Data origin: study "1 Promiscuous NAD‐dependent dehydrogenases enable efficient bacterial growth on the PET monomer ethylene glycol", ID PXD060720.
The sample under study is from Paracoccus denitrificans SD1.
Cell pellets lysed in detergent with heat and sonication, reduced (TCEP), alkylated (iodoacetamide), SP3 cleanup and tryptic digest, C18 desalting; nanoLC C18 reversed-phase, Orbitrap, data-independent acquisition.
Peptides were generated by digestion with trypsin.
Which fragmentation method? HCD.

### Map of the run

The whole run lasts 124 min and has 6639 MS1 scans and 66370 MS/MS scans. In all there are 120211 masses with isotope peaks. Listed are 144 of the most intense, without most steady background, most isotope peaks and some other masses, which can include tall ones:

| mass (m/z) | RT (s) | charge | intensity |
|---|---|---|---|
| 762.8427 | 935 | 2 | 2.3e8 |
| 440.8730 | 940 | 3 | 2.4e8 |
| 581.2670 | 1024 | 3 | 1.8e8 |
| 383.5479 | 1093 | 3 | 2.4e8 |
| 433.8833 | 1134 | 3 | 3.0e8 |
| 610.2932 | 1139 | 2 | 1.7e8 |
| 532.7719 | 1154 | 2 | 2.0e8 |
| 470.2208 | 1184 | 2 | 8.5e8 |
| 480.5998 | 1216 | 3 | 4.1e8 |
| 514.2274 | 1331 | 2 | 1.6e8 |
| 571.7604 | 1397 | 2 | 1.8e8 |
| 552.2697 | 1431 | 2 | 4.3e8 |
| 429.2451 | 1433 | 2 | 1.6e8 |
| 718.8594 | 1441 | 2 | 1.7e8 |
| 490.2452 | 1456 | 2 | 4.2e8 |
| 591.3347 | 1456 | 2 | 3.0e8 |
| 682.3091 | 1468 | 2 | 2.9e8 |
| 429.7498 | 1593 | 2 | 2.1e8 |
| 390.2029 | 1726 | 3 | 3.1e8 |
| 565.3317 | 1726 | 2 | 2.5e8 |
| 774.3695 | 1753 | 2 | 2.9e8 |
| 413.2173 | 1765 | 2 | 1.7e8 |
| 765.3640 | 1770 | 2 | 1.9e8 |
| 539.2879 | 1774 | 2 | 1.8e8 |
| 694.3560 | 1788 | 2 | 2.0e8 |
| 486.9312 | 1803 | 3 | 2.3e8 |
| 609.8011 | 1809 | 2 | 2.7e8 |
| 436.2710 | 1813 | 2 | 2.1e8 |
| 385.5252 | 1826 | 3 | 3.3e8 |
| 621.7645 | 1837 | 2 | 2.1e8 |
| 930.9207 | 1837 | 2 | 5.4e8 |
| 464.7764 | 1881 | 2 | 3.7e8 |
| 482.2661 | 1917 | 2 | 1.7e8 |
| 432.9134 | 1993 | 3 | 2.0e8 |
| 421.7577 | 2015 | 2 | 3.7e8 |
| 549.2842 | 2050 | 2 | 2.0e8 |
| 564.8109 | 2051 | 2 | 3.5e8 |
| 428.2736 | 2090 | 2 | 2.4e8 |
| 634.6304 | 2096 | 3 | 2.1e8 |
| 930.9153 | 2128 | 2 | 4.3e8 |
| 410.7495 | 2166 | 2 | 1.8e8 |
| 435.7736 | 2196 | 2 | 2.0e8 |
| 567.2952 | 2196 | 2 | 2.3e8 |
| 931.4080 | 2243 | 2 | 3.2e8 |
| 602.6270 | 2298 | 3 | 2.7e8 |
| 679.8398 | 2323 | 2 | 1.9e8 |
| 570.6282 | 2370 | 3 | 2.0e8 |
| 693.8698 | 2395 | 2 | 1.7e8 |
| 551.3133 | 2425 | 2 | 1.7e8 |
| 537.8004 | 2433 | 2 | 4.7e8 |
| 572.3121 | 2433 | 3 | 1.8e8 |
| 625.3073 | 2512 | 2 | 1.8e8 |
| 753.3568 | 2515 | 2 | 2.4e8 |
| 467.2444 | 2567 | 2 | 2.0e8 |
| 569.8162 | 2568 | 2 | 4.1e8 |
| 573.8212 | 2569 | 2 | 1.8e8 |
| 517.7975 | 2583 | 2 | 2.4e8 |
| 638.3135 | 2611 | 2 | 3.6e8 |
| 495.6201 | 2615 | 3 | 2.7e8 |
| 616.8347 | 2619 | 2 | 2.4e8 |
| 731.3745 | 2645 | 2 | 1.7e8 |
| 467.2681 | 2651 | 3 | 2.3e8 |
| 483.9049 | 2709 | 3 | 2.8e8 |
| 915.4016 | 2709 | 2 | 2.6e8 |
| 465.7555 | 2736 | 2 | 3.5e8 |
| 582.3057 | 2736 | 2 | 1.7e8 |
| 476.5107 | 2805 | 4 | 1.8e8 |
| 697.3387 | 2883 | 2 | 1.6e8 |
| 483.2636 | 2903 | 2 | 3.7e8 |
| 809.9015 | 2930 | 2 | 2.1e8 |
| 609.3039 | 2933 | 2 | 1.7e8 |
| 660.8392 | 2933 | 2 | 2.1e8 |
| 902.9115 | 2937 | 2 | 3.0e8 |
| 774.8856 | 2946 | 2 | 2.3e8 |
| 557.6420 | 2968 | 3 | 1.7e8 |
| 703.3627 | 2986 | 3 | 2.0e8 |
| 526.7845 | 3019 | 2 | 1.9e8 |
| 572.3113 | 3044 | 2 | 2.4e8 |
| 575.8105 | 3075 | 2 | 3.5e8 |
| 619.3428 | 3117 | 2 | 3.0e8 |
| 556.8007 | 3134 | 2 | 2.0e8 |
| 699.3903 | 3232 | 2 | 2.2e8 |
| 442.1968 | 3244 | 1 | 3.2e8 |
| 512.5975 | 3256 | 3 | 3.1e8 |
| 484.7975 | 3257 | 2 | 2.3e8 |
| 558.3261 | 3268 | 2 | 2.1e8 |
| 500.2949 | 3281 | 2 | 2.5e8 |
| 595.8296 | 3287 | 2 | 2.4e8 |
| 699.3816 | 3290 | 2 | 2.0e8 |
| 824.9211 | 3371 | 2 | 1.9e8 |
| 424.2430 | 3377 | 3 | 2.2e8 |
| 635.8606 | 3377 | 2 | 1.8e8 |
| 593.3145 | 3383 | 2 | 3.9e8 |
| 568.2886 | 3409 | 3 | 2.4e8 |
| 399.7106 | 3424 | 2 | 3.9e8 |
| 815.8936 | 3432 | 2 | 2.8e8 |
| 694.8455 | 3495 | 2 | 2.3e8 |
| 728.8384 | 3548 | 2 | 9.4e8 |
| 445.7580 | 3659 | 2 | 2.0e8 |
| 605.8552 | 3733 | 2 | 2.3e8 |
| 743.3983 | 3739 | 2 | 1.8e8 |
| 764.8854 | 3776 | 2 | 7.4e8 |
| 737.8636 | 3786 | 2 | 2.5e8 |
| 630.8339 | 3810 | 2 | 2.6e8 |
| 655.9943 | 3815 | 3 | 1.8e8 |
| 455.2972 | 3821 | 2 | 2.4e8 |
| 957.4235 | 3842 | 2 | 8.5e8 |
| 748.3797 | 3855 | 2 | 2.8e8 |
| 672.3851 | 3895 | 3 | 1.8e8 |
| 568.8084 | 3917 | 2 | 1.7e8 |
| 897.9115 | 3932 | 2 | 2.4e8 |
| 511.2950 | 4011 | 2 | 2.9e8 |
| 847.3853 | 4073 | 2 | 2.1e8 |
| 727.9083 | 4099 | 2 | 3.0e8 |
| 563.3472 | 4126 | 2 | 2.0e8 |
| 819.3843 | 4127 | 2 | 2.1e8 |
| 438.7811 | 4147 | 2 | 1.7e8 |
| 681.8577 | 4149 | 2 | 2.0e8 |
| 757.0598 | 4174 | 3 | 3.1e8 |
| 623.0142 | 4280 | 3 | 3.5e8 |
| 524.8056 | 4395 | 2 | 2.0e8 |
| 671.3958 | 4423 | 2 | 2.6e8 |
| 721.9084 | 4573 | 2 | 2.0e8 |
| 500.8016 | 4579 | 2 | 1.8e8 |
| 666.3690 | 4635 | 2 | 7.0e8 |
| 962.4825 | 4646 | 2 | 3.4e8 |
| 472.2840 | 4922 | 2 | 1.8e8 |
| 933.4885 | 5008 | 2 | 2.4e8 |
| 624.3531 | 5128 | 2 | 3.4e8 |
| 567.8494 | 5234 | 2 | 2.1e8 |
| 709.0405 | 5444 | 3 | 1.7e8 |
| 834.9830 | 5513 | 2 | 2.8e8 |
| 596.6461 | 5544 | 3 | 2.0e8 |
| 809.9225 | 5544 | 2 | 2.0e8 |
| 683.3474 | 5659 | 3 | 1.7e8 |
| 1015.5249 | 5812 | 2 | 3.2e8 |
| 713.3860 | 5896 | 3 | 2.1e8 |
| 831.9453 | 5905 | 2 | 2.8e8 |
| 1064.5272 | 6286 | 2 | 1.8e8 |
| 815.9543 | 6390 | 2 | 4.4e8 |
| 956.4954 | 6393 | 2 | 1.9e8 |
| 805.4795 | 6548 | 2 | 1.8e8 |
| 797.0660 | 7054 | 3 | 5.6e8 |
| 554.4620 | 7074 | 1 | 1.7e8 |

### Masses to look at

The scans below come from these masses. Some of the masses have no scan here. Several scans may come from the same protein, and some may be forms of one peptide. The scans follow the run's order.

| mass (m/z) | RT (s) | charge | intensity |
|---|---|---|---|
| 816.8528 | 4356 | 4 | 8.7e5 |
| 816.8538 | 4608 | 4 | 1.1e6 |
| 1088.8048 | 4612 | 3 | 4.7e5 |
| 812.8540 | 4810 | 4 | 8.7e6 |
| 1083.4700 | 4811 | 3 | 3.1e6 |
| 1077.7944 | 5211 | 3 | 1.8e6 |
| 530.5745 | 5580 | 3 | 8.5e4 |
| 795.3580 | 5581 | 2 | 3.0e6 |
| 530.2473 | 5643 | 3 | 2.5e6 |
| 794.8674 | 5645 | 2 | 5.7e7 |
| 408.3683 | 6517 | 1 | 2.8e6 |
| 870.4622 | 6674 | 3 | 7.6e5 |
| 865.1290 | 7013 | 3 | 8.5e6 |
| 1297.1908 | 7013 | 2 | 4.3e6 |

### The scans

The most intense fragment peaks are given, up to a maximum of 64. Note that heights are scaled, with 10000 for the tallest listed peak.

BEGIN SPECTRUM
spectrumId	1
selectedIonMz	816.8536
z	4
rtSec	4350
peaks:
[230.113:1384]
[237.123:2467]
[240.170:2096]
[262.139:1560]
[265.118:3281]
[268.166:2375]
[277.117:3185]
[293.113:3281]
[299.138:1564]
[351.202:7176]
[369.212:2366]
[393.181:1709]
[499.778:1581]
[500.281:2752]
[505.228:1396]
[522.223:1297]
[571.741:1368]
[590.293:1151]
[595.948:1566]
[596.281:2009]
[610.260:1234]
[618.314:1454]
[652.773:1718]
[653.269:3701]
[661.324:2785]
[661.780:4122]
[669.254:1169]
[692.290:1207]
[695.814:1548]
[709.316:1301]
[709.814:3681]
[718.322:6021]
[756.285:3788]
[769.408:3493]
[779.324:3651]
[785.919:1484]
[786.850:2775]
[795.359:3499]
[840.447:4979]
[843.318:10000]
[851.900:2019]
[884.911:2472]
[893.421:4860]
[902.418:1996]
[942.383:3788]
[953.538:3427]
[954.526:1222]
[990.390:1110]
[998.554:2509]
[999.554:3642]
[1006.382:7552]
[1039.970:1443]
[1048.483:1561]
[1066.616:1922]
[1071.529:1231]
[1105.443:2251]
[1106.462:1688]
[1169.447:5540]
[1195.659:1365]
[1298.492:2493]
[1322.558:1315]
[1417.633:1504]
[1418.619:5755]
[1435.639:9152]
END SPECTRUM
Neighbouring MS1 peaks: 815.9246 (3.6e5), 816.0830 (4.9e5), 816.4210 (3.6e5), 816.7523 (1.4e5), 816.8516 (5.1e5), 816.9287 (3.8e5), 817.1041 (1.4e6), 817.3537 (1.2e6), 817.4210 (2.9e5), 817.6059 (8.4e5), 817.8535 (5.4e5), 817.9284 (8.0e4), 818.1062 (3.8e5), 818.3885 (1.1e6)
Identified fragments: [(262.139, "y2+"), (393.181, "y3+"), (522.223, "y4+"), (669.254, "y5+"), (756.285, "y6+"), (843.318, "y7+"), (1006.382, "y8+"), (1169.447, "y9+"), (1298.492, "y10+"), (610.260, "b6+"), (1322.558, "b11+"), (661.780, "b11++"), (1435.639, "b12+"), (718.322, "b12++"), (795.359, "b14++"), (851.900, "b15++"), (902.418, "b16++"), (1048.483, "b18++"), (692.290, "y6-CH4SO+"), (779.324, "y7-CH4SO+"), (942.383, "y8-CH4SO+"), (1105.443, "y9-CH4SO+"), (571.741, "b10-NH3++"), (652.773, "b11-H2O++"), (653.269, "b11-NH3++"), (1417.633, "b12-H2O+"), (1418.619, "b12-NH3+"), (709.316, "b12-H2O++"), (709.814, "b12-NH3++"), (786.850, "b14-NH3++"), (893.421, "b16-H2O++"), (1039.970, "b18-NH3++"), (230.113, "internal-ASA"), (237.123, "internal-TY-CO"), (265.118, "internal-TY"), (268.166, "internal-IPG"), (293.113, "internal-EY"), (369.212, "internal-PGIT")]
Match: QASADHPWHEYIPGITYEYYSSM[Oxidation]EMDK
Assignment confidence: confident, 98%
From: Extracellular solute-binding protein, family 5 (Pden_1671, A1B2M4)

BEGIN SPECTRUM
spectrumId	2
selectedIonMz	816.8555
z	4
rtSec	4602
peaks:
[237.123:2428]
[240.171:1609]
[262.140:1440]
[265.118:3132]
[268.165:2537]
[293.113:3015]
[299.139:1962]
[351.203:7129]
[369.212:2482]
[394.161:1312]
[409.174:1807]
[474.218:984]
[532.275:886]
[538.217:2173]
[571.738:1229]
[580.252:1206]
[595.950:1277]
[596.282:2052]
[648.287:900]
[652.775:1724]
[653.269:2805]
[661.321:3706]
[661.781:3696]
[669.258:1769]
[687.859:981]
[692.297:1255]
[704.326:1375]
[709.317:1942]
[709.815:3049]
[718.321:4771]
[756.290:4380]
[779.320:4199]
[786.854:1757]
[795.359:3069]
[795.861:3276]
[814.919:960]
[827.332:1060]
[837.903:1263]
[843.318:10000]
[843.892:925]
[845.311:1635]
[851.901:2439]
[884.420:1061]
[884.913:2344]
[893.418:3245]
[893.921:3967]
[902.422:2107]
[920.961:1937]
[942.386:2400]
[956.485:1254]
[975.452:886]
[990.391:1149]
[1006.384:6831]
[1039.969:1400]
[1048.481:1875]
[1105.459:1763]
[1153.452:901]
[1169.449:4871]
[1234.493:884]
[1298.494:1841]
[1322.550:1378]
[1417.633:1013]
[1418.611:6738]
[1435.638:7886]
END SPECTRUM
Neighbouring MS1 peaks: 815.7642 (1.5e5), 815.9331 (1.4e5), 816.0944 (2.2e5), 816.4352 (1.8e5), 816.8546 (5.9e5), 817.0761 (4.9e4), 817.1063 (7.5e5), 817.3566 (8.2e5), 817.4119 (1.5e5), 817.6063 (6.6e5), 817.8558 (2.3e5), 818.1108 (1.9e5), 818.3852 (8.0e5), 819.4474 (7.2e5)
Same precursor as scan 1, but 4 min later. A modification may sit on another residue here, which would move the fragments between the two sites. Shared peaks include that scan's b18++, y2+, y5+, y6+, y7+, y8+, y9+ and y10+.
Identified fragments: [(262.140, "y2+"), (409.174, "y3+"), (538.217, "y4+"), (669.258, "y5+"), (756.290, "y6+"), (843.318, "y7+"), (1006.384, "y8+"), (1169.449, "y9+"), (1298.494, "y10+"), (580.252, "b10++"), (1322.550, "b11+"), (661.781, "b11++"), (1435.638, "b12+"), (718.321, "b12++"), (795.359, "b14++"), (851.901, "b15++"), (902.422, "b16++"), (1048.481, "b18++"), (474.218, "y4-CH4SO+"), (692.297, "y6-CH4SO+"), (779.320, "y7-CH4SO+"), (942.386, "y8-CH4SO+"), (1234.493, "y10-CH4SO+"), (571.738, "b10-NH3++"), (652.775, "b11-H2O++"), (653.269, "b11-NH3++"), (1417.633, "b12-H2O+"), (1418.611, "b12-NH3+"), (709.317, "b12-H2O++"), (709.815, "b12-NH3++"), (786.854, "b14-NH3++"), (893.418, "b16-H2O++"), (893.921, "b16-NH3++"), (975.452, "b17-NH3++"), (1039.969, "b18-NH3++"), (237.123, "internal-TY-CO"), (265.118, "internal-TY"), (268.165, "internal-IPG"), (293.113, "internal-EY"), (369.212, "internal-PGIT"), (394.161, "internal-TYE"), (532.275, "internal-PGITY"), (661.321, "internal-PGITYE"), (795.861, "b14++ isotope")]
Match: QASADHPWHEYIPGITYEYYSSMEM[Oxidation]DK
Assignment confidence: confident, 98%
From: Extracellular solute-binding protein, family 5 (Pden_1671, A1B2M4)

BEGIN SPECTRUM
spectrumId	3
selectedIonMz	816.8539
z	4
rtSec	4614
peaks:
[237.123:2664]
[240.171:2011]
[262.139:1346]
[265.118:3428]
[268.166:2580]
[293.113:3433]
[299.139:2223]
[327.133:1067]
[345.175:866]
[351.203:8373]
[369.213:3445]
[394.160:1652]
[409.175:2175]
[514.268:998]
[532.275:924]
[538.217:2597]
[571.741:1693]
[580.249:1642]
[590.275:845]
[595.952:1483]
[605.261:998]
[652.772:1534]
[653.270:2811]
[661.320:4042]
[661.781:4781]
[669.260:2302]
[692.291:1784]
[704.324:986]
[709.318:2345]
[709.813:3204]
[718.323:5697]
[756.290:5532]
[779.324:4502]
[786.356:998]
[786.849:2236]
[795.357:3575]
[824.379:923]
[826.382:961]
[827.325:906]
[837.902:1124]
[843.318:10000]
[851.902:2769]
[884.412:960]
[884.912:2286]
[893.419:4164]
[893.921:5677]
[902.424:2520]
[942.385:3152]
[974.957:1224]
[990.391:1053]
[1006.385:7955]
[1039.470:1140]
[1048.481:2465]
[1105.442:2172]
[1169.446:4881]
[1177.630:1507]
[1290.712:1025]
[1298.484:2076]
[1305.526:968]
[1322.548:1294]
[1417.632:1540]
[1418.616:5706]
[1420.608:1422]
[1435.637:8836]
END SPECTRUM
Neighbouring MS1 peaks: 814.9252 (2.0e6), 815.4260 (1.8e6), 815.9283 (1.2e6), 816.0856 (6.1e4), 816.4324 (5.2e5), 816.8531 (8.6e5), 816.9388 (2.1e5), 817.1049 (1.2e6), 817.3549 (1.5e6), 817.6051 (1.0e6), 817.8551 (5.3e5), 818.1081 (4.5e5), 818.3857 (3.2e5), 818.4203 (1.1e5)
Same precursor as scan 1, but 4 min later. A modification may sit on another residue here, which would move the fragments between the two sites. Recurring here: that scan's b18++, y2+, y5+, y6+, y7+, y8+, y9+ and y10+.
Identified fragments: [(262.139, "y2+"), (409.175, "y3+"), (538.217, "y4+"), (669.260, "y5+"), (756.290, "y6+"), (843.318, "y7+"), (1006.385, "y8+"), (1169.446, "y9+"), (1298.484, "y10+"), (580.249, "b10++"), (1322.548, "b11+"), (661.781, "b11++"), (1435.637, "b12+"), (718.323, "b12++"), (795.357, "b14++"), (851.902, "b15++"), (902.424, "b16++"), (1048.481, "b18++"), (345.175, "y3-CH4SO+"), (605.261, "y5-CH4SO+"), (692.291, "y6-CH4SO+"), (779.324, "y7-CH4SO+"), (942.385, "y8-CH4SO+"), (1105.442, "y9-CH4SO+"), (571.741, "b10-NH3++"), (1305.526, "b11-NH3+"), (652.772, "b11-H2O++"), (653.270, "b11-NH3++"), (1417.632, "b12-H2O+"), (1418.616, "b12-NH3+"), (709.318, "b12-H2O++"), (709.813, "b12-NH3++"), (786.356, "b14-H2O++"), (786.849, "b14-NH3++"), (893.419, "b16-H2O++"), (974.957, "b17-H2O++"), (1039.470, "b18-H2O++"), (237.123, "internal-TY-CO"), (265.118, "internal-TY"), (268.166, "internal-IPG"), (293.113, "internal-EY"), (299.139, "internal-YY-CO"), (327.133, "internal-YY"), (369.213, "internal-PGIT"), (394.160, "internal-TYE"), (532.275, "internal-PGITY"), (661.320, "internal-PGITYE"), (826.382, "internal-PWHEYI"), (893.921, "b16-H2O++ isotope")]
Match: QASADHPWHEYIPGITYEYYSSMEM[Oxidation]DK
Assignment confidence: confident, 98%
From: Extracellular solute-binding protein, family 5 (Pden_1671, A1B2M4)

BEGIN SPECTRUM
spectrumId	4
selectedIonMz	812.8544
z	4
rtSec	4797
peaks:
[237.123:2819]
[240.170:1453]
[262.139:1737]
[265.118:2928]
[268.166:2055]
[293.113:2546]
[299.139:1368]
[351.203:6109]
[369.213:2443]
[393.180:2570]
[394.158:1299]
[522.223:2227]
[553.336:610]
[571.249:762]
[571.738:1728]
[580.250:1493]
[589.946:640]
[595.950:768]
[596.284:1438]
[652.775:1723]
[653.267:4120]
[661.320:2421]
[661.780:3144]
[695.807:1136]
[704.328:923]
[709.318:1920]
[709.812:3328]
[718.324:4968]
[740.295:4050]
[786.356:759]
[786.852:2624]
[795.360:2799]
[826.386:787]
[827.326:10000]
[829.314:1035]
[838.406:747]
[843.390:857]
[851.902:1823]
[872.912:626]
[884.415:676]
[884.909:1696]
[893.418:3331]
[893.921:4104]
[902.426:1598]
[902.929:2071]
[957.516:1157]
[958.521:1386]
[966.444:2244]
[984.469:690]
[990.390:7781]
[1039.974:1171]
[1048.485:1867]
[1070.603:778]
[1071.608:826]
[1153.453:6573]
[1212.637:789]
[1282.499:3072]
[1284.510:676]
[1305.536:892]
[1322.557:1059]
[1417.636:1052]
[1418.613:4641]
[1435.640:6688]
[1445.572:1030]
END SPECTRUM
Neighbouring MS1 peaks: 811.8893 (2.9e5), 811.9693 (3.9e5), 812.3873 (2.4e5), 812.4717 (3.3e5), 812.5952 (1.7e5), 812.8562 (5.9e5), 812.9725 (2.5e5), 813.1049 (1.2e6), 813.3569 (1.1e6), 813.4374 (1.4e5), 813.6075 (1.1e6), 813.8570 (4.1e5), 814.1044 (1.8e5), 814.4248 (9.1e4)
Relative to scan 1, this peptide measures about 16.00 Da lighter. Recurring here: scan 1's b12++, b14++, b15++, b16++, b18++, y2+, y3+ and y4+. Moved by the same mass: scan 1's y5+ to 653.267, y6+ to 740.295, y7+ to 827.326, y8+ to 990.390, y9+ to 1153.453.
Identified fragments: [(262.139, "y2+"), (393.180, "y3+"), (522.223, "y4+"), (653.267, "y5+"), (740.295, "y6+"), (827.326, "y7+"), (990.390, "y8+"), (1153.453, "y9+"), (1282.499, "y10+"), (1445.572, "y11+"), (580.250, "b10++"), (1322.557, "b11+"), (661.780, "b11++"), (1435.640, "b12+"), (718.324, "b12++"), (795.360, "b14++"), (851.902, "b15++"), (902.426, "b16++"), (1048.485, "b18++"), (571.249, "b10-H2O++"), (571.738, "b10-NH3++"), (1305.536, "b11-NH3+"), (652.775, "b11-H2O++"), (1417.636, "b12-H2O+"), (1418.613, "b12-NH3+"), (709.318, "b12-H2O++"), (709.812, "b12-NH3++"), (786.356, "b14-H2O++"), (786.852, "b14-NH3++"), (843.390, "b15-NH3++"), (893.418, "b16-H2O++"), (893.921, "b16-NH3++"), (1039.974, "b18-NH3++"), (237.123, "internal-TY-CO"), (265.118, "internal-TY"), (268.166, "internal-IPG"), (293.113, "internal-EY"), (369.213, "internal-PGIT"), (394.158, "internal-TYE"), (661.320, "internal-PGITYE"), (826.386, "internal-PWHEYI"), (902.929, "b16++ isotope")]
Match: QASADHPWHEYIPGITYEYYSSMEMDK
Assignment confidence: confident, 99%
From: Extracellular solute-binding protein, family 5 (Pden_1671, A1B2M4)

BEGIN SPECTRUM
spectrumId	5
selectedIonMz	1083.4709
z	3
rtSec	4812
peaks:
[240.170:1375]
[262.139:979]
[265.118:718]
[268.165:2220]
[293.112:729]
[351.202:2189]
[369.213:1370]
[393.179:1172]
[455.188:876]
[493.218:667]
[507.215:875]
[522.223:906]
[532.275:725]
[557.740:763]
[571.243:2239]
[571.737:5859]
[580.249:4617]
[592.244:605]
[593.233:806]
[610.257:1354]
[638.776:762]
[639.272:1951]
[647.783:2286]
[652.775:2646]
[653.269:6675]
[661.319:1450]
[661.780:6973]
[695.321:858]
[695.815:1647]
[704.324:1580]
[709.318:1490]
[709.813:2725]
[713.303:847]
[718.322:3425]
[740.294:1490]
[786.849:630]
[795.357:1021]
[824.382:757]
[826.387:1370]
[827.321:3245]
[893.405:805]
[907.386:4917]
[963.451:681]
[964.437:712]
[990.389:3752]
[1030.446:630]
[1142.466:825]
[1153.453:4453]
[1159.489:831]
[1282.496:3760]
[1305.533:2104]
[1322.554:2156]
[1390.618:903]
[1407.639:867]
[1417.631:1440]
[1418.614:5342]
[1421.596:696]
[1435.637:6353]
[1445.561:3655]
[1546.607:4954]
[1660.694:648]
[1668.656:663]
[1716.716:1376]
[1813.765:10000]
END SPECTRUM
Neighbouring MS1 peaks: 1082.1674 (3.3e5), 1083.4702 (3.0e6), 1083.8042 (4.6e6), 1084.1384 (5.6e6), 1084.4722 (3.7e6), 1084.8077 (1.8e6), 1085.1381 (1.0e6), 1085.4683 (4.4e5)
The same neutral mass as scan 4, in a different charge state and at about the same time. Shared peaks include that scan's y4+, y5+, y6+, y7+, y8+, y9+, y10+ and y11+.
Identified fragments: [(262.139, "y2+"), (393.179, "y3+"), (522.223, "y4+"), (653.269, "y5+"), (740.294, "y6+"), (827.321, "y7+"), (990.389, "y8+"), (1153.453, "y9+"), (1282.496, "y10+"), (1445.561, "y11+"), (1546.607, "y12+"), (1716.716, "y14+"), (1813.765, "y15+"), (907.386, "y15++"), (610.257, "b6+"), (1030.446, "b9+"), (1159.489, "b10+"), (580.249, "b10++"), (1322.554, "b11+"), (661.780, "b11++"), (1435.637, "b12+"), (718.322, "b12++"), (795.357, "b14++"), (455.188, "b5-H2O+"), (592.244, "b6-H2O+"), (593.233, "b6-NH3+"), (507.215, "b9-NH3++"), (1142.466, "b10-NH3+"), (571.243, "b10-H2O++"), (571.737, "b10-NH3++"), (1305.533, "b11-NH3+"), (652.775, "b11-H2O++"), (1417.631, "b12-H2O+"), (1418.614, "b12-NH3+"), (709.318, "b12-H2O++"), (709.813, "b12-NH3++"), (786.849, "b14-NH3++"), (1407.639, "a12+"), (265.118, "internal-TY"), (268.165, "internal-IPG"), (293.112, "internal-EY"), (369.213, "internal-PGIT"), (532.275, "internal-PGITY"), (661.319, "internal-PGITYE"), (713.303, "internal-PWHEY"), (826.387, "internal-PWHEYI")]
Match: QASADHPWHEYIPGITYEYYSSMEMDK
Assignment confidence: confident, 99%
From: Extracellular solute-binding protein, family 5 (Pden_1671, A1B2M4)

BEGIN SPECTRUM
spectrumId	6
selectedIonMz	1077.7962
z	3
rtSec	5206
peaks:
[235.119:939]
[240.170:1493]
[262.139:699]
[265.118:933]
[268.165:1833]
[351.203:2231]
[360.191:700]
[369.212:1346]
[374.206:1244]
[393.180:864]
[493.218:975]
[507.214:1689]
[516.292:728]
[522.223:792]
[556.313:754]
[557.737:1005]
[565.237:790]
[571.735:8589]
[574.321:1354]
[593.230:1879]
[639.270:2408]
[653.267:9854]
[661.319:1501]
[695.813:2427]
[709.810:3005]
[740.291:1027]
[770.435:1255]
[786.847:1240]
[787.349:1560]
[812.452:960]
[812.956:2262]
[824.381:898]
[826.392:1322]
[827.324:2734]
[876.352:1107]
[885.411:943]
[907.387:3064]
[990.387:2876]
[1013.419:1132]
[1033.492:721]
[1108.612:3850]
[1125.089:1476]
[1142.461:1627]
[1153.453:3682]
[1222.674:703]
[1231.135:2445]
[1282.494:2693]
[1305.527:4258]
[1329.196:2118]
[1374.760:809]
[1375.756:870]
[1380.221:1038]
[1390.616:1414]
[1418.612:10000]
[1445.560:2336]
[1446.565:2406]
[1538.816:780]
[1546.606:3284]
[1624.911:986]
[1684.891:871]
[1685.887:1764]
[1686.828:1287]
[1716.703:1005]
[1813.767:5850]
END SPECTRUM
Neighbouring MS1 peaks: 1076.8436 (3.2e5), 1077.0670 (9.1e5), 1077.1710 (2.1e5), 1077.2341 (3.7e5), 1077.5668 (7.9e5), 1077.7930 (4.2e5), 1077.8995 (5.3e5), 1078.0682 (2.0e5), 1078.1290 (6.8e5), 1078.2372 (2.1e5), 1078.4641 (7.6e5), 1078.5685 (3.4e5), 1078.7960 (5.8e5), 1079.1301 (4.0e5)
Against scan 4, the neutral mass is about 17.02 Da lighter. Recurring here: that scan's y4+, y5+, y6+, y7+, y8+, y9+, y10+ and y11+. Shifted by that mass, divided by the ion's charge: that scan's b10++ to 571.735, b11+ to 1305.527, b12+ to 1418.612, b12++ to 709.810, b14++ to 786.847.
Identified fragments: [(262.139, "y2+"), (393.180, "y3+"), (522.223, "y4+"), (653.267, "y5+"), (740.291, "y6+"), (827.324, "y7+"), (990.387, "y8+"), (1153.453, "y9+"), (1282.494, "y10+"), (1445.560, "y11+"), (1546.606, "y12+"), (1716.703, "y14+"), (1813.767, "y15+"), (907.387, "y15++"), (593.230, "b6+"), (1013.419, "b9+"), (507.214, "b9++"), (1142.461, "b10+"), (571.735, "b10++"), (1305.527, "b11+"), (1418.612, "b12+"), (709.810, "b12++"), (786.847, "b14++"), (565.237, "a6+"), (1390.616, "a12+"), (235.119, "internal-HP"), (265.118, "internal-TY"), (268.165, "internal-IPG"), (369.212, "internal-PGIT"), (374.206, "internal-YIP"), (661.319, "internal-PGITYE"), (826.392, "internal-PWHEYI"), (787.349, "b14++ isotope"), (1446.565, "y11+ isotope")]
Match: [Gln->pyro-Glu]-QASADHPWHEYIPGITYEYYSSMEMDK
Assignment confidence: confident, 99%
From: Extracellular solute-binding protein, family 5 (Pden_1671, A1B2M4)

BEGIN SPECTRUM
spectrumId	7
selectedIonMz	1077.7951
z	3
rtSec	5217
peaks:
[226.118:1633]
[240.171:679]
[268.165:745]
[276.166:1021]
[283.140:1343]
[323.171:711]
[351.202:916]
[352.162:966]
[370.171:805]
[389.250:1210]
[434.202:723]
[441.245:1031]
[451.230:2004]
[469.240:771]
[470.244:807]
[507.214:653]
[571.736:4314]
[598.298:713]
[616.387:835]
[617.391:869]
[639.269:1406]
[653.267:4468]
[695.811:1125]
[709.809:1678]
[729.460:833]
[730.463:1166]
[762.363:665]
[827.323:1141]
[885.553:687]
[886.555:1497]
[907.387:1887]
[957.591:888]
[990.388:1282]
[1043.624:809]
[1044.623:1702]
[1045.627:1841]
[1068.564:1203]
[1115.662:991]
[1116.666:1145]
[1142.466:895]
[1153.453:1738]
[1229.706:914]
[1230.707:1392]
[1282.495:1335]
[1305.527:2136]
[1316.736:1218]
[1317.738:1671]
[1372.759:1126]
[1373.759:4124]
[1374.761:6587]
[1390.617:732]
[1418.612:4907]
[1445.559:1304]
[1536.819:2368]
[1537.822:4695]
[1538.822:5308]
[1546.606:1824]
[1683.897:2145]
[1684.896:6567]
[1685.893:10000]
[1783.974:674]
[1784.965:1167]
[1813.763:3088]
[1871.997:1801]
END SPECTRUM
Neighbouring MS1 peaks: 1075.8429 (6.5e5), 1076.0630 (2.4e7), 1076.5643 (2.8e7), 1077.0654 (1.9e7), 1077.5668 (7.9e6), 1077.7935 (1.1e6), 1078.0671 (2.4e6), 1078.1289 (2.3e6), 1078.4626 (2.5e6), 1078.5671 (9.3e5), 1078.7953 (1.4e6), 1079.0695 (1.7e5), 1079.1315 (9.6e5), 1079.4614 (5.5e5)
The same precursor as scan 6 and at about the same time. The peaks in common include scan 6's y7+, y8+, y9+, y10+, y11+, y12+, y15+ and y15++.
Identified fragments: [(653.267, "y5+"), (827.323, "y7+"), (990.388, "y8+"), (1153.453, "y9+"), (1282.495, "y10+"), (1445.559, "y11+"), (1546.606, "y12+"), (1813.763, "y15+"), (907.387, "y15++"), (507.214, "b9++"), (1142.466, "b10+"), (571.736, "b10++"), (1305.527, "b11+"), (1418.612, "b12+"), (709.809, "b12++"), (1390.617, "a12+"), (268.165, "internal-IPG")]
Match: [Gln->pyro-Glu]-QASADHPWHEYIPGITYEYYSSMEMDK
Assignment confidence: probable, 90%
From: Extracellular solute-binding protein, family 5 (Pden_1671, A1B2M4)

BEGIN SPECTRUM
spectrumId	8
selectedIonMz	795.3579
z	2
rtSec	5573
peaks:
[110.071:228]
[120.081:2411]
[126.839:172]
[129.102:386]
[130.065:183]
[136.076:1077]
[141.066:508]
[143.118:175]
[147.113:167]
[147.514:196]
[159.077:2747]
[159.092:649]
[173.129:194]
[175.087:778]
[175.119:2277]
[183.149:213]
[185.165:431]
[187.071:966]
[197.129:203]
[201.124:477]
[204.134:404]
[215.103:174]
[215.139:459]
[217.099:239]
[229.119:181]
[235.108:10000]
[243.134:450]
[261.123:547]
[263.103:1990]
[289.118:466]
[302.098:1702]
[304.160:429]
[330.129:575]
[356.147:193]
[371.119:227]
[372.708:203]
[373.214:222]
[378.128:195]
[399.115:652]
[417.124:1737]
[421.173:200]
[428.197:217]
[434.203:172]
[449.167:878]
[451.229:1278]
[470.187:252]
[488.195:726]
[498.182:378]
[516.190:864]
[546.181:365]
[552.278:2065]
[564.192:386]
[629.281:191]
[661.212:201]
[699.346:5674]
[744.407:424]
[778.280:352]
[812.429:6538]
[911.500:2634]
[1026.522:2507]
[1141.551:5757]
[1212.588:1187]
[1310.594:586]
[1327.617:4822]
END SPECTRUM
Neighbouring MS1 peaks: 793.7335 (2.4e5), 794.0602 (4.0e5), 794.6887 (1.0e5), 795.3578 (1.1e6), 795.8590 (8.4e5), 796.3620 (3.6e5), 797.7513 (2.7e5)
Identified fragments: [(175.119, "y1+"), (304.160, "y2+"), (451.229, "y3+"), (552.278, "y4+"), (699.346, "y5+"), (812.429, "y6+"), (911.500, "y7+"), (1026.522, "y8+"), (1141.551, "y9+"), (1212.588, "y10+"), (1327.617, "y11+"), (263.103, "b2+"), (378.128, "b3+"), (449.167, "b4+"), (564.192, "b5+"), (778.280, "b7+"), (434.203, "y3-NH3+"), (1310.594, "y11-NH3+"), (546.181, "b5-H2O+"), (661.212, "b6-H2O+"), (235.108, "a2+"), (421.173, "a4+"), (159.077, "internal-N[Deamidated]A-CO"), (187.071, "internal-N[Deamidated]A"), (215.103, "internal-DV"), (302.098, "internal-N[Deamidated]AD"), (330.129, "internal-DDV"), (417.124, "internal-N[Deamidated]ADD"), (120.081, "immonium F")]
Match: DFN[Deamidated]ADDVIFTFER
Assignment confidence: confident, 99%
From: Extracellular solute-binding protein, family 5 (Pden_1671, A1B2M4)

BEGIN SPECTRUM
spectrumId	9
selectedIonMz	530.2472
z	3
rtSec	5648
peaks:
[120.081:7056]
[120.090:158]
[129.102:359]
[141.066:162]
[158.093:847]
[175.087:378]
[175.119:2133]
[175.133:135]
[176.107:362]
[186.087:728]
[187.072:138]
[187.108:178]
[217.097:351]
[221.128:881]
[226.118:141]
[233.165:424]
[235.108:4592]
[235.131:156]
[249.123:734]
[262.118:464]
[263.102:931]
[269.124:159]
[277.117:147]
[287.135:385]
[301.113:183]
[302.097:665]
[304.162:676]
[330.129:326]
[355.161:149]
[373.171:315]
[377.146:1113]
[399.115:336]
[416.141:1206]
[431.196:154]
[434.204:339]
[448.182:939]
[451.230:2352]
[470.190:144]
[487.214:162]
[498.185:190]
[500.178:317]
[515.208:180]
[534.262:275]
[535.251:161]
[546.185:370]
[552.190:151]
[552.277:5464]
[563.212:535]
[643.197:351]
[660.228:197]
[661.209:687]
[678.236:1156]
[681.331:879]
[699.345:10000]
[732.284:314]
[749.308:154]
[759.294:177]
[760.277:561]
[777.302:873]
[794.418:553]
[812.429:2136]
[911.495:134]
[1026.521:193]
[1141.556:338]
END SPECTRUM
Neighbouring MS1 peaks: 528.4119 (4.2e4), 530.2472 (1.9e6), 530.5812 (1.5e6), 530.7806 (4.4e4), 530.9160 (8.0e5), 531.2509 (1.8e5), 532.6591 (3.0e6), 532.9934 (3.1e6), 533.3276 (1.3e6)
Against scan 8, the neutral mass is about 0.98 Da lighter. Recurring here: scan 8's y2+, y3+, y4+, y5+, y6+, y7+, y8+ and y9+. Shifted by that mass: that scan's b3+ to 377.146, b4+ to 448.182, b5+ to 563.212, b7+ to 777.302.
Identified fragments: [(175.119, "y1+"), (304.162, "y2+"), (451.230, "y3+"), (226.118, "y3++"), (552.277, "y4+"), (699.345, "y5+"), (812.429, "y6+"), (911.495, "y7+"), (1026.521, "y8+"), (1141.556, "y9+"), (263.102, "b2+"), (377.146, "b3+"), (448.182, "b4+"), (563.212, "b5+"), (678.236, "b6+"), (777.302, "b7+"), (158.093, "y1-NH3+"), (287.135, "y2-NH3+"), (434.204, "y3-NH3+"), (534.262, "y4-H2O+"), (535.251, "y4-NH3+"), (681.331, "y5-H2O+"), (794.418, "y6-H2O+"), (546.185, "b5-NH3+"), (660.228, "b6-H2O+"), (661.209, "b6-NH3+"), (759.294, "b7-H2O+"), (760.277, "b7-NH3+"), (235.108, "a2+"), (749.308, "a7+"), (186.087, "internal-NA"), (187.072, "internal-AD"), (221.128, "internal-FT-CO"), (249.123, "internal-FT"), (262.118, "internal-FN"), (277.117, "internal-FE"), (301.113, "internal-NAD"), (302.097, "internal-ADD"), (330.129, "internal-DDV"), (416.141, "internal-NADD"), (120.081, "immonium F")]
Match: DFNADDVIFTFER
Assignment confidence: confident, 99%
From: Extracellular solute-binding protein, family 5 (Pden_1671, A1B2M4)

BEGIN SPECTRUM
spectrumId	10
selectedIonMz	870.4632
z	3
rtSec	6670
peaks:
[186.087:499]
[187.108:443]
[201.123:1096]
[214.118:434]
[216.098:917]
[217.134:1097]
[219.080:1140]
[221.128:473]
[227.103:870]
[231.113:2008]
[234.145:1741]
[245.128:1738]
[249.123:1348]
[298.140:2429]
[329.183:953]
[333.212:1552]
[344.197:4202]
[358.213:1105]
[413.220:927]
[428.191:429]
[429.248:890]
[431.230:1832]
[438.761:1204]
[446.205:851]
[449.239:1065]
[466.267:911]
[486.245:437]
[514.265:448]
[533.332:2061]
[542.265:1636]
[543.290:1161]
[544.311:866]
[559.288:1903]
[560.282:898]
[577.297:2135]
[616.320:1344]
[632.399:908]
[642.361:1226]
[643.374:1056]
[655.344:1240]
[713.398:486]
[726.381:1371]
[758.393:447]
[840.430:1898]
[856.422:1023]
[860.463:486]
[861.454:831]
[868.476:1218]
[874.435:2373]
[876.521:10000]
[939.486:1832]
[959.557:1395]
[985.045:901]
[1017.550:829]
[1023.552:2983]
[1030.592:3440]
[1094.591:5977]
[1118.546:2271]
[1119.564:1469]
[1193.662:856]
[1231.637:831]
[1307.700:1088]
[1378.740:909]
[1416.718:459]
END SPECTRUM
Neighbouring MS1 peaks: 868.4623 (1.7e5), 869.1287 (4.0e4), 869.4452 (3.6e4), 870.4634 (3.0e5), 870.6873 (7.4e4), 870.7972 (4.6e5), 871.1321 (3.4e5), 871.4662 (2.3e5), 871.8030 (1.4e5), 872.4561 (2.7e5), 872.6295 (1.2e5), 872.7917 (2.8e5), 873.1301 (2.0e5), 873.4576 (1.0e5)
Identified fragments: [(234.145, "y2+"), (333.212, "y3+"), (533.332, "y5+"), (632.399, "y6+"), (876.521, "y8+"), (438.761, "y8++"), (1023.552, "y9+"), (1094.591, "y10+"), (1193.662, "y11+"), (1307.700, "y12+"), (1378.740, "y13+"), (868.476, "y16++"), (249.123, "b2+"), (449.239, "b4+"), (577.297, "b5+"), (874.435, "b8+"), (1118.546, "b10+"), (1231.637, "b11+"), (1416.718, "b13+"), (959.557, "y9-CH4SO+"), (1030.592, "y10-CH4SO+"), (231.113, "b2-H2O+"), (344.197, "b3-H2O+"), (431.230, "b4-H2O+"), (559.288, "b5-H2O+"), (856.422, "b8-H2O+"), (221.128, "a2+"), (186.087, "internal-AN"), (187.108, "internal-VS"), (201.123, "internal-LS"), (214.118, "internal-NV"), (216.098, "internal-SQ"), (217.134, "internal-PF-CO"), (219.080, "internal-AM[Oxidation]"), (227.103, "internal-PE"), (245.128, "internal-PF"), (298.140, "internal-PEA"), (329.183, "internal-LSQ"), (358.213, "internal-PFL"), (429.248, "internal-APFL"), (543.290, "internal-PFLAN"), (544.311, "internal-PFVSI"), (642.361, "internal-PFLANV"), (655.344, "internal-PEAPFL")]
Match: FTLSQPEAPFLANVAM[Oxidation]PFVSIVSK
Assignment confidence: confident, 99%
From: Extracellular solute-binding protein, family 5 (Pden_1671, A1B2M4)

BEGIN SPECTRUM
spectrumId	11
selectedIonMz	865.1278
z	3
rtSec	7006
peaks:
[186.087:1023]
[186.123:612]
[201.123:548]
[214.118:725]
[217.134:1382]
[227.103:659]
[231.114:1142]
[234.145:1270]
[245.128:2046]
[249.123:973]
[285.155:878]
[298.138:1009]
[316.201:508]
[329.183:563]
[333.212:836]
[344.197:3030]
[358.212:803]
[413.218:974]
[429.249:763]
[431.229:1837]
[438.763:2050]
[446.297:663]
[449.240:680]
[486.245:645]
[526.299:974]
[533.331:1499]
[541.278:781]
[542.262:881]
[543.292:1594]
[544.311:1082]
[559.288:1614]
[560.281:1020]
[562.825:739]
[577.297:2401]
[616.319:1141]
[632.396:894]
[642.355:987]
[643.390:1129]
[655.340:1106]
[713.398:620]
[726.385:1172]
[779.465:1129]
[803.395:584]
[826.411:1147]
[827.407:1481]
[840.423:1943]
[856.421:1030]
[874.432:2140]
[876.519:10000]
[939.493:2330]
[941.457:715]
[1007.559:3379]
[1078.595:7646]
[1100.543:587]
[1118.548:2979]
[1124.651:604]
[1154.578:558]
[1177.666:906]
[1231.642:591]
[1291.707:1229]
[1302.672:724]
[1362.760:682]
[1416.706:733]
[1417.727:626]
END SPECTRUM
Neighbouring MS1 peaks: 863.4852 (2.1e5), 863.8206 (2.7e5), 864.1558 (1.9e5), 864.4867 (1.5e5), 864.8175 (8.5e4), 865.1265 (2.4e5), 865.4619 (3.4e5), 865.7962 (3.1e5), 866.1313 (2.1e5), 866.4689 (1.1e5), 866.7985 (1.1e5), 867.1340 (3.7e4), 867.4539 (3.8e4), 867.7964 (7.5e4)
Relative to scan 10, the neutral mass is about 16.01 Da lighter. The peaks in common include scan 10's b11+, b13+, y2+, y3+, y5+, y6+, y8+ and y8++. Moved by the same mass: that scan's y9+ to 1007.559, y10+ to 1078.595, y11+ to 1177.666, y12+ to 1291.707.
Identified fragments: [(234.145, "y2+"), (333.212, "y3+"), (446.297, "y4+"), (533.331, "y5+"), (632.396, "y6+"), (779.465, "y7+"), (876.519, "y8+"), (438.763, "y8++"), (1007.559, "y9+"), (1078.595, "y10+"), (1177.666, "y11+"), (1291.707, "y12+"), (249.123, "b2+"), (449.240, "b4+"), (577.297, "b5+"), (803.395, "b7+"), (874.432, "b8+"), (1118.548, "b10+"), (1231.642, "b11+"), (1302.672, "b12+"), (1416.706, "b13+"), (231.114, "b2-H2O+"), (344.197, "b3-H2O+"), (431.229, "b4-H2O+"), (559.288, "b5-H2O+"), (856.421, "b8-H2O+"), (1100.543, "b10-H2O+"), (186.087, "internal-AN"), (186.123, "internal-NV-CO"), (201.123, "internal-LS"), (214.118, "internal-NV"), (217.134, "internal-PF-CO"), (227.103, "internal-PE"), (245.128, "internal-PF"), (285.155, "internal-ANV"), (298.138, "internal-PEA"), (329.183, "internal-LSQ"), (358.212, "internal-PFL"), (429.249, "internal-APFL"), (542.262, "internal-PEAPF"), (543.292, "internal-PFLAN"), (544.311, "internal-PFVSI"), (655.340, "internal-PEAPFL")]
Match: FTLSQPEAPFLANVAMPFVSIVSK
Assignment confidence: confident, 99%
From: Extracellular solute-binding protein, family 5 (Pden_1671, A1B2M4)

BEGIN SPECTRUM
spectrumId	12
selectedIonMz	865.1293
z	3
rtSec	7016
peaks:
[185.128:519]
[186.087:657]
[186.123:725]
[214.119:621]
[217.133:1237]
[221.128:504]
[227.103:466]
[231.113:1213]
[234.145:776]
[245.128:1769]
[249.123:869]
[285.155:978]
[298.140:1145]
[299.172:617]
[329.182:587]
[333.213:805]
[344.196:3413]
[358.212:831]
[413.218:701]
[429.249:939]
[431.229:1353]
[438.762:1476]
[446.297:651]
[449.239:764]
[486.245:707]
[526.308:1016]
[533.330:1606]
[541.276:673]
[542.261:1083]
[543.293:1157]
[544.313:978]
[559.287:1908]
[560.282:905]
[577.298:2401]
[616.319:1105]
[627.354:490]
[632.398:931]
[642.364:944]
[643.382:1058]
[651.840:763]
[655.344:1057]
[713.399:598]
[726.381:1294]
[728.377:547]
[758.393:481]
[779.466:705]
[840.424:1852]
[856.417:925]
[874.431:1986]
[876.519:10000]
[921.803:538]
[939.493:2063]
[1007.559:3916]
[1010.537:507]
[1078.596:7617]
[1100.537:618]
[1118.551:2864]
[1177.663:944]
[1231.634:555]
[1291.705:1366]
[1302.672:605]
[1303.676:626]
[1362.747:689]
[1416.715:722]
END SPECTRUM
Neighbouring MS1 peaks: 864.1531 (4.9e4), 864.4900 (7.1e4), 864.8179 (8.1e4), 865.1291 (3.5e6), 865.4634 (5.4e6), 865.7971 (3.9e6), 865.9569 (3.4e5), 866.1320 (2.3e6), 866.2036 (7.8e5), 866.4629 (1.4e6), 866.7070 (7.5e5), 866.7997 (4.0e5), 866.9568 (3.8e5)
The same precursor as scan 11 and at about the same time. Recurring here: that scan's y6+, y7+, y8+, y8++, y9+, y10+, y11+ and y12+.
Identified fragments: [(234.145, "y2+"), (333.213, "y3+"), (446.297, "y4+"), (533.330, "y5+"), (632.398, "y6+"), (779.466, "y7+"), (876.519, "y8+"), (438.762, "y8++"), (1007.559, "y9+"), (1078.596, "y10+"), (1177.663, "y11+"), (1291.705, "y12+"), (1362.747, "y13+"), (249.123, "b2+"), (449.239, "b4+"), (577.298, "b5+"), (874.431, "b8+"), (1118.551, "b10+"), (1231.634, "b11+"), (1302.672, "b12+"), (1416.715, "b13+"), (231.113, "b2-H2O+"), (344.196, "b3-H2O+"), (431.229, "b4-H2O+"), (559.287, "b5-H2O+"), (856.417, "b8-H2O+"), (1100.537, "b10-H2O+"), (221.128, "a2+"), (185.128, "internal-LA"), (186.087, "internal-AN"), (186.123, "internal-NV-CO"), (214.119, "internal-NV"), (217.133, "internal-PF-CO"), (227.103, "internal-PE"), (245.128, "internal-PF"), (285.155, "internal-ANV"), (298.140, "internal-PEA"), (299.172, "internal-LAN"), (329.182, "internal-LSQ"), (358.212, "internal-PFL"), (429.249, "internal-APFL"), (542.261, "internal-PEAPF"), (543.293, "internal-PFLAN"), (544.313, "internal-PFVSI"), (642.364, "internal-PFLANV"), (643.382, "internal-PFVSIV"), (655.344, "internal-PEAPFL"), (1303.676, "b12+ isotope")]
Match: FTLSQPEAPFLANVAMPFVSIVSK
Assignment confidence: confident, 99%
From: Extracellular solute-binding protein, family 5 (Pden_1671, A1B2M4)

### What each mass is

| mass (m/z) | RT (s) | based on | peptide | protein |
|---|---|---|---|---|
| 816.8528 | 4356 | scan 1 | QASADHPWHEYIPGITYEYYSSM[Oxidation]EMDK | Extracellular solute-binding protein, family 5 (A1B2M4) |
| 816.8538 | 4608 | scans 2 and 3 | QASADHPWHEYIPGITYEYYSSMEM[Oxidation]DK | Extracellular solute-binding protein, family 5 (A1B2M4) |
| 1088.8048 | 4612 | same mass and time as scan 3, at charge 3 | QASADHPWHEYIPGITYEYYSSMEM[Oxidation]DK | Extracellular solute-binding protein, family 5 (A1B2M4) |
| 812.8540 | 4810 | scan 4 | QASADHPWHEYIPGITYEYYSSMEMDK | Extracellular solute-binding protein, family 5 (A1B2M4) |
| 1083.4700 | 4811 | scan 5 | QASADHPWHEYIPGITYEYYSSMEMDK | Extracellular solute-binding protein, family 5 (A1B2M4) |
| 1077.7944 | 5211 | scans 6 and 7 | [Gln->pyro-Glu]-QASADHPWHEYIPGITYEYYSSMEMDK | Extracellular solute-binding protein, family 5 (A1B2M4) |
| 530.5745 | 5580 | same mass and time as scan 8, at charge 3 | DFN[Deamidated]ADDVIFTFER | Extracellular solute-binding protein, family 5 (A1B2M4) |
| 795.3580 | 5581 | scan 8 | DFN[Deamidated]ADDVIFTFER | Extracellular solute-binding protein, family 5 (A1B2M4) |
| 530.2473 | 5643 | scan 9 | DFNADDVIFTFER | Extracellular solute-binding protein, family 5 (A1B2M4) |
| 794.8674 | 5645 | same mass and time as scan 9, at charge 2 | DFNADDVIFTFER | Extracellular solute-binding protein, family 5 (A1B2M4) |
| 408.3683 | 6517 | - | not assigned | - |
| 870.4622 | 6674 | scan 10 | FTLSQPEAPFLANVAM[Oxidation]PFVSIVSK | Extracellular solute-binding protein, family 5 (A1B2M4) |
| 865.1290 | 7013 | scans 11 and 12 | FTLSQPEAPFLANVAMPFVSIVSK | Extracellular solute-binding protein, family 5 (A1B2M4) |
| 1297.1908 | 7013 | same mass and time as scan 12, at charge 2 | FTLSQPEAPFLANVAMPFVSIVSK | Extracellular solute-binding protein, family 5 (A1B2M4) |

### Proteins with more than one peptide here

- Scans 1, 2, 3, 4, 5, 6, 7, 8, 9, 10, 11 and 12: 3 peptides of Extracellular solute-binding protein, family 5 (Pden_1671, A1B2M4). These scans cover residues 112-151 and 166-189 of its 538 residues.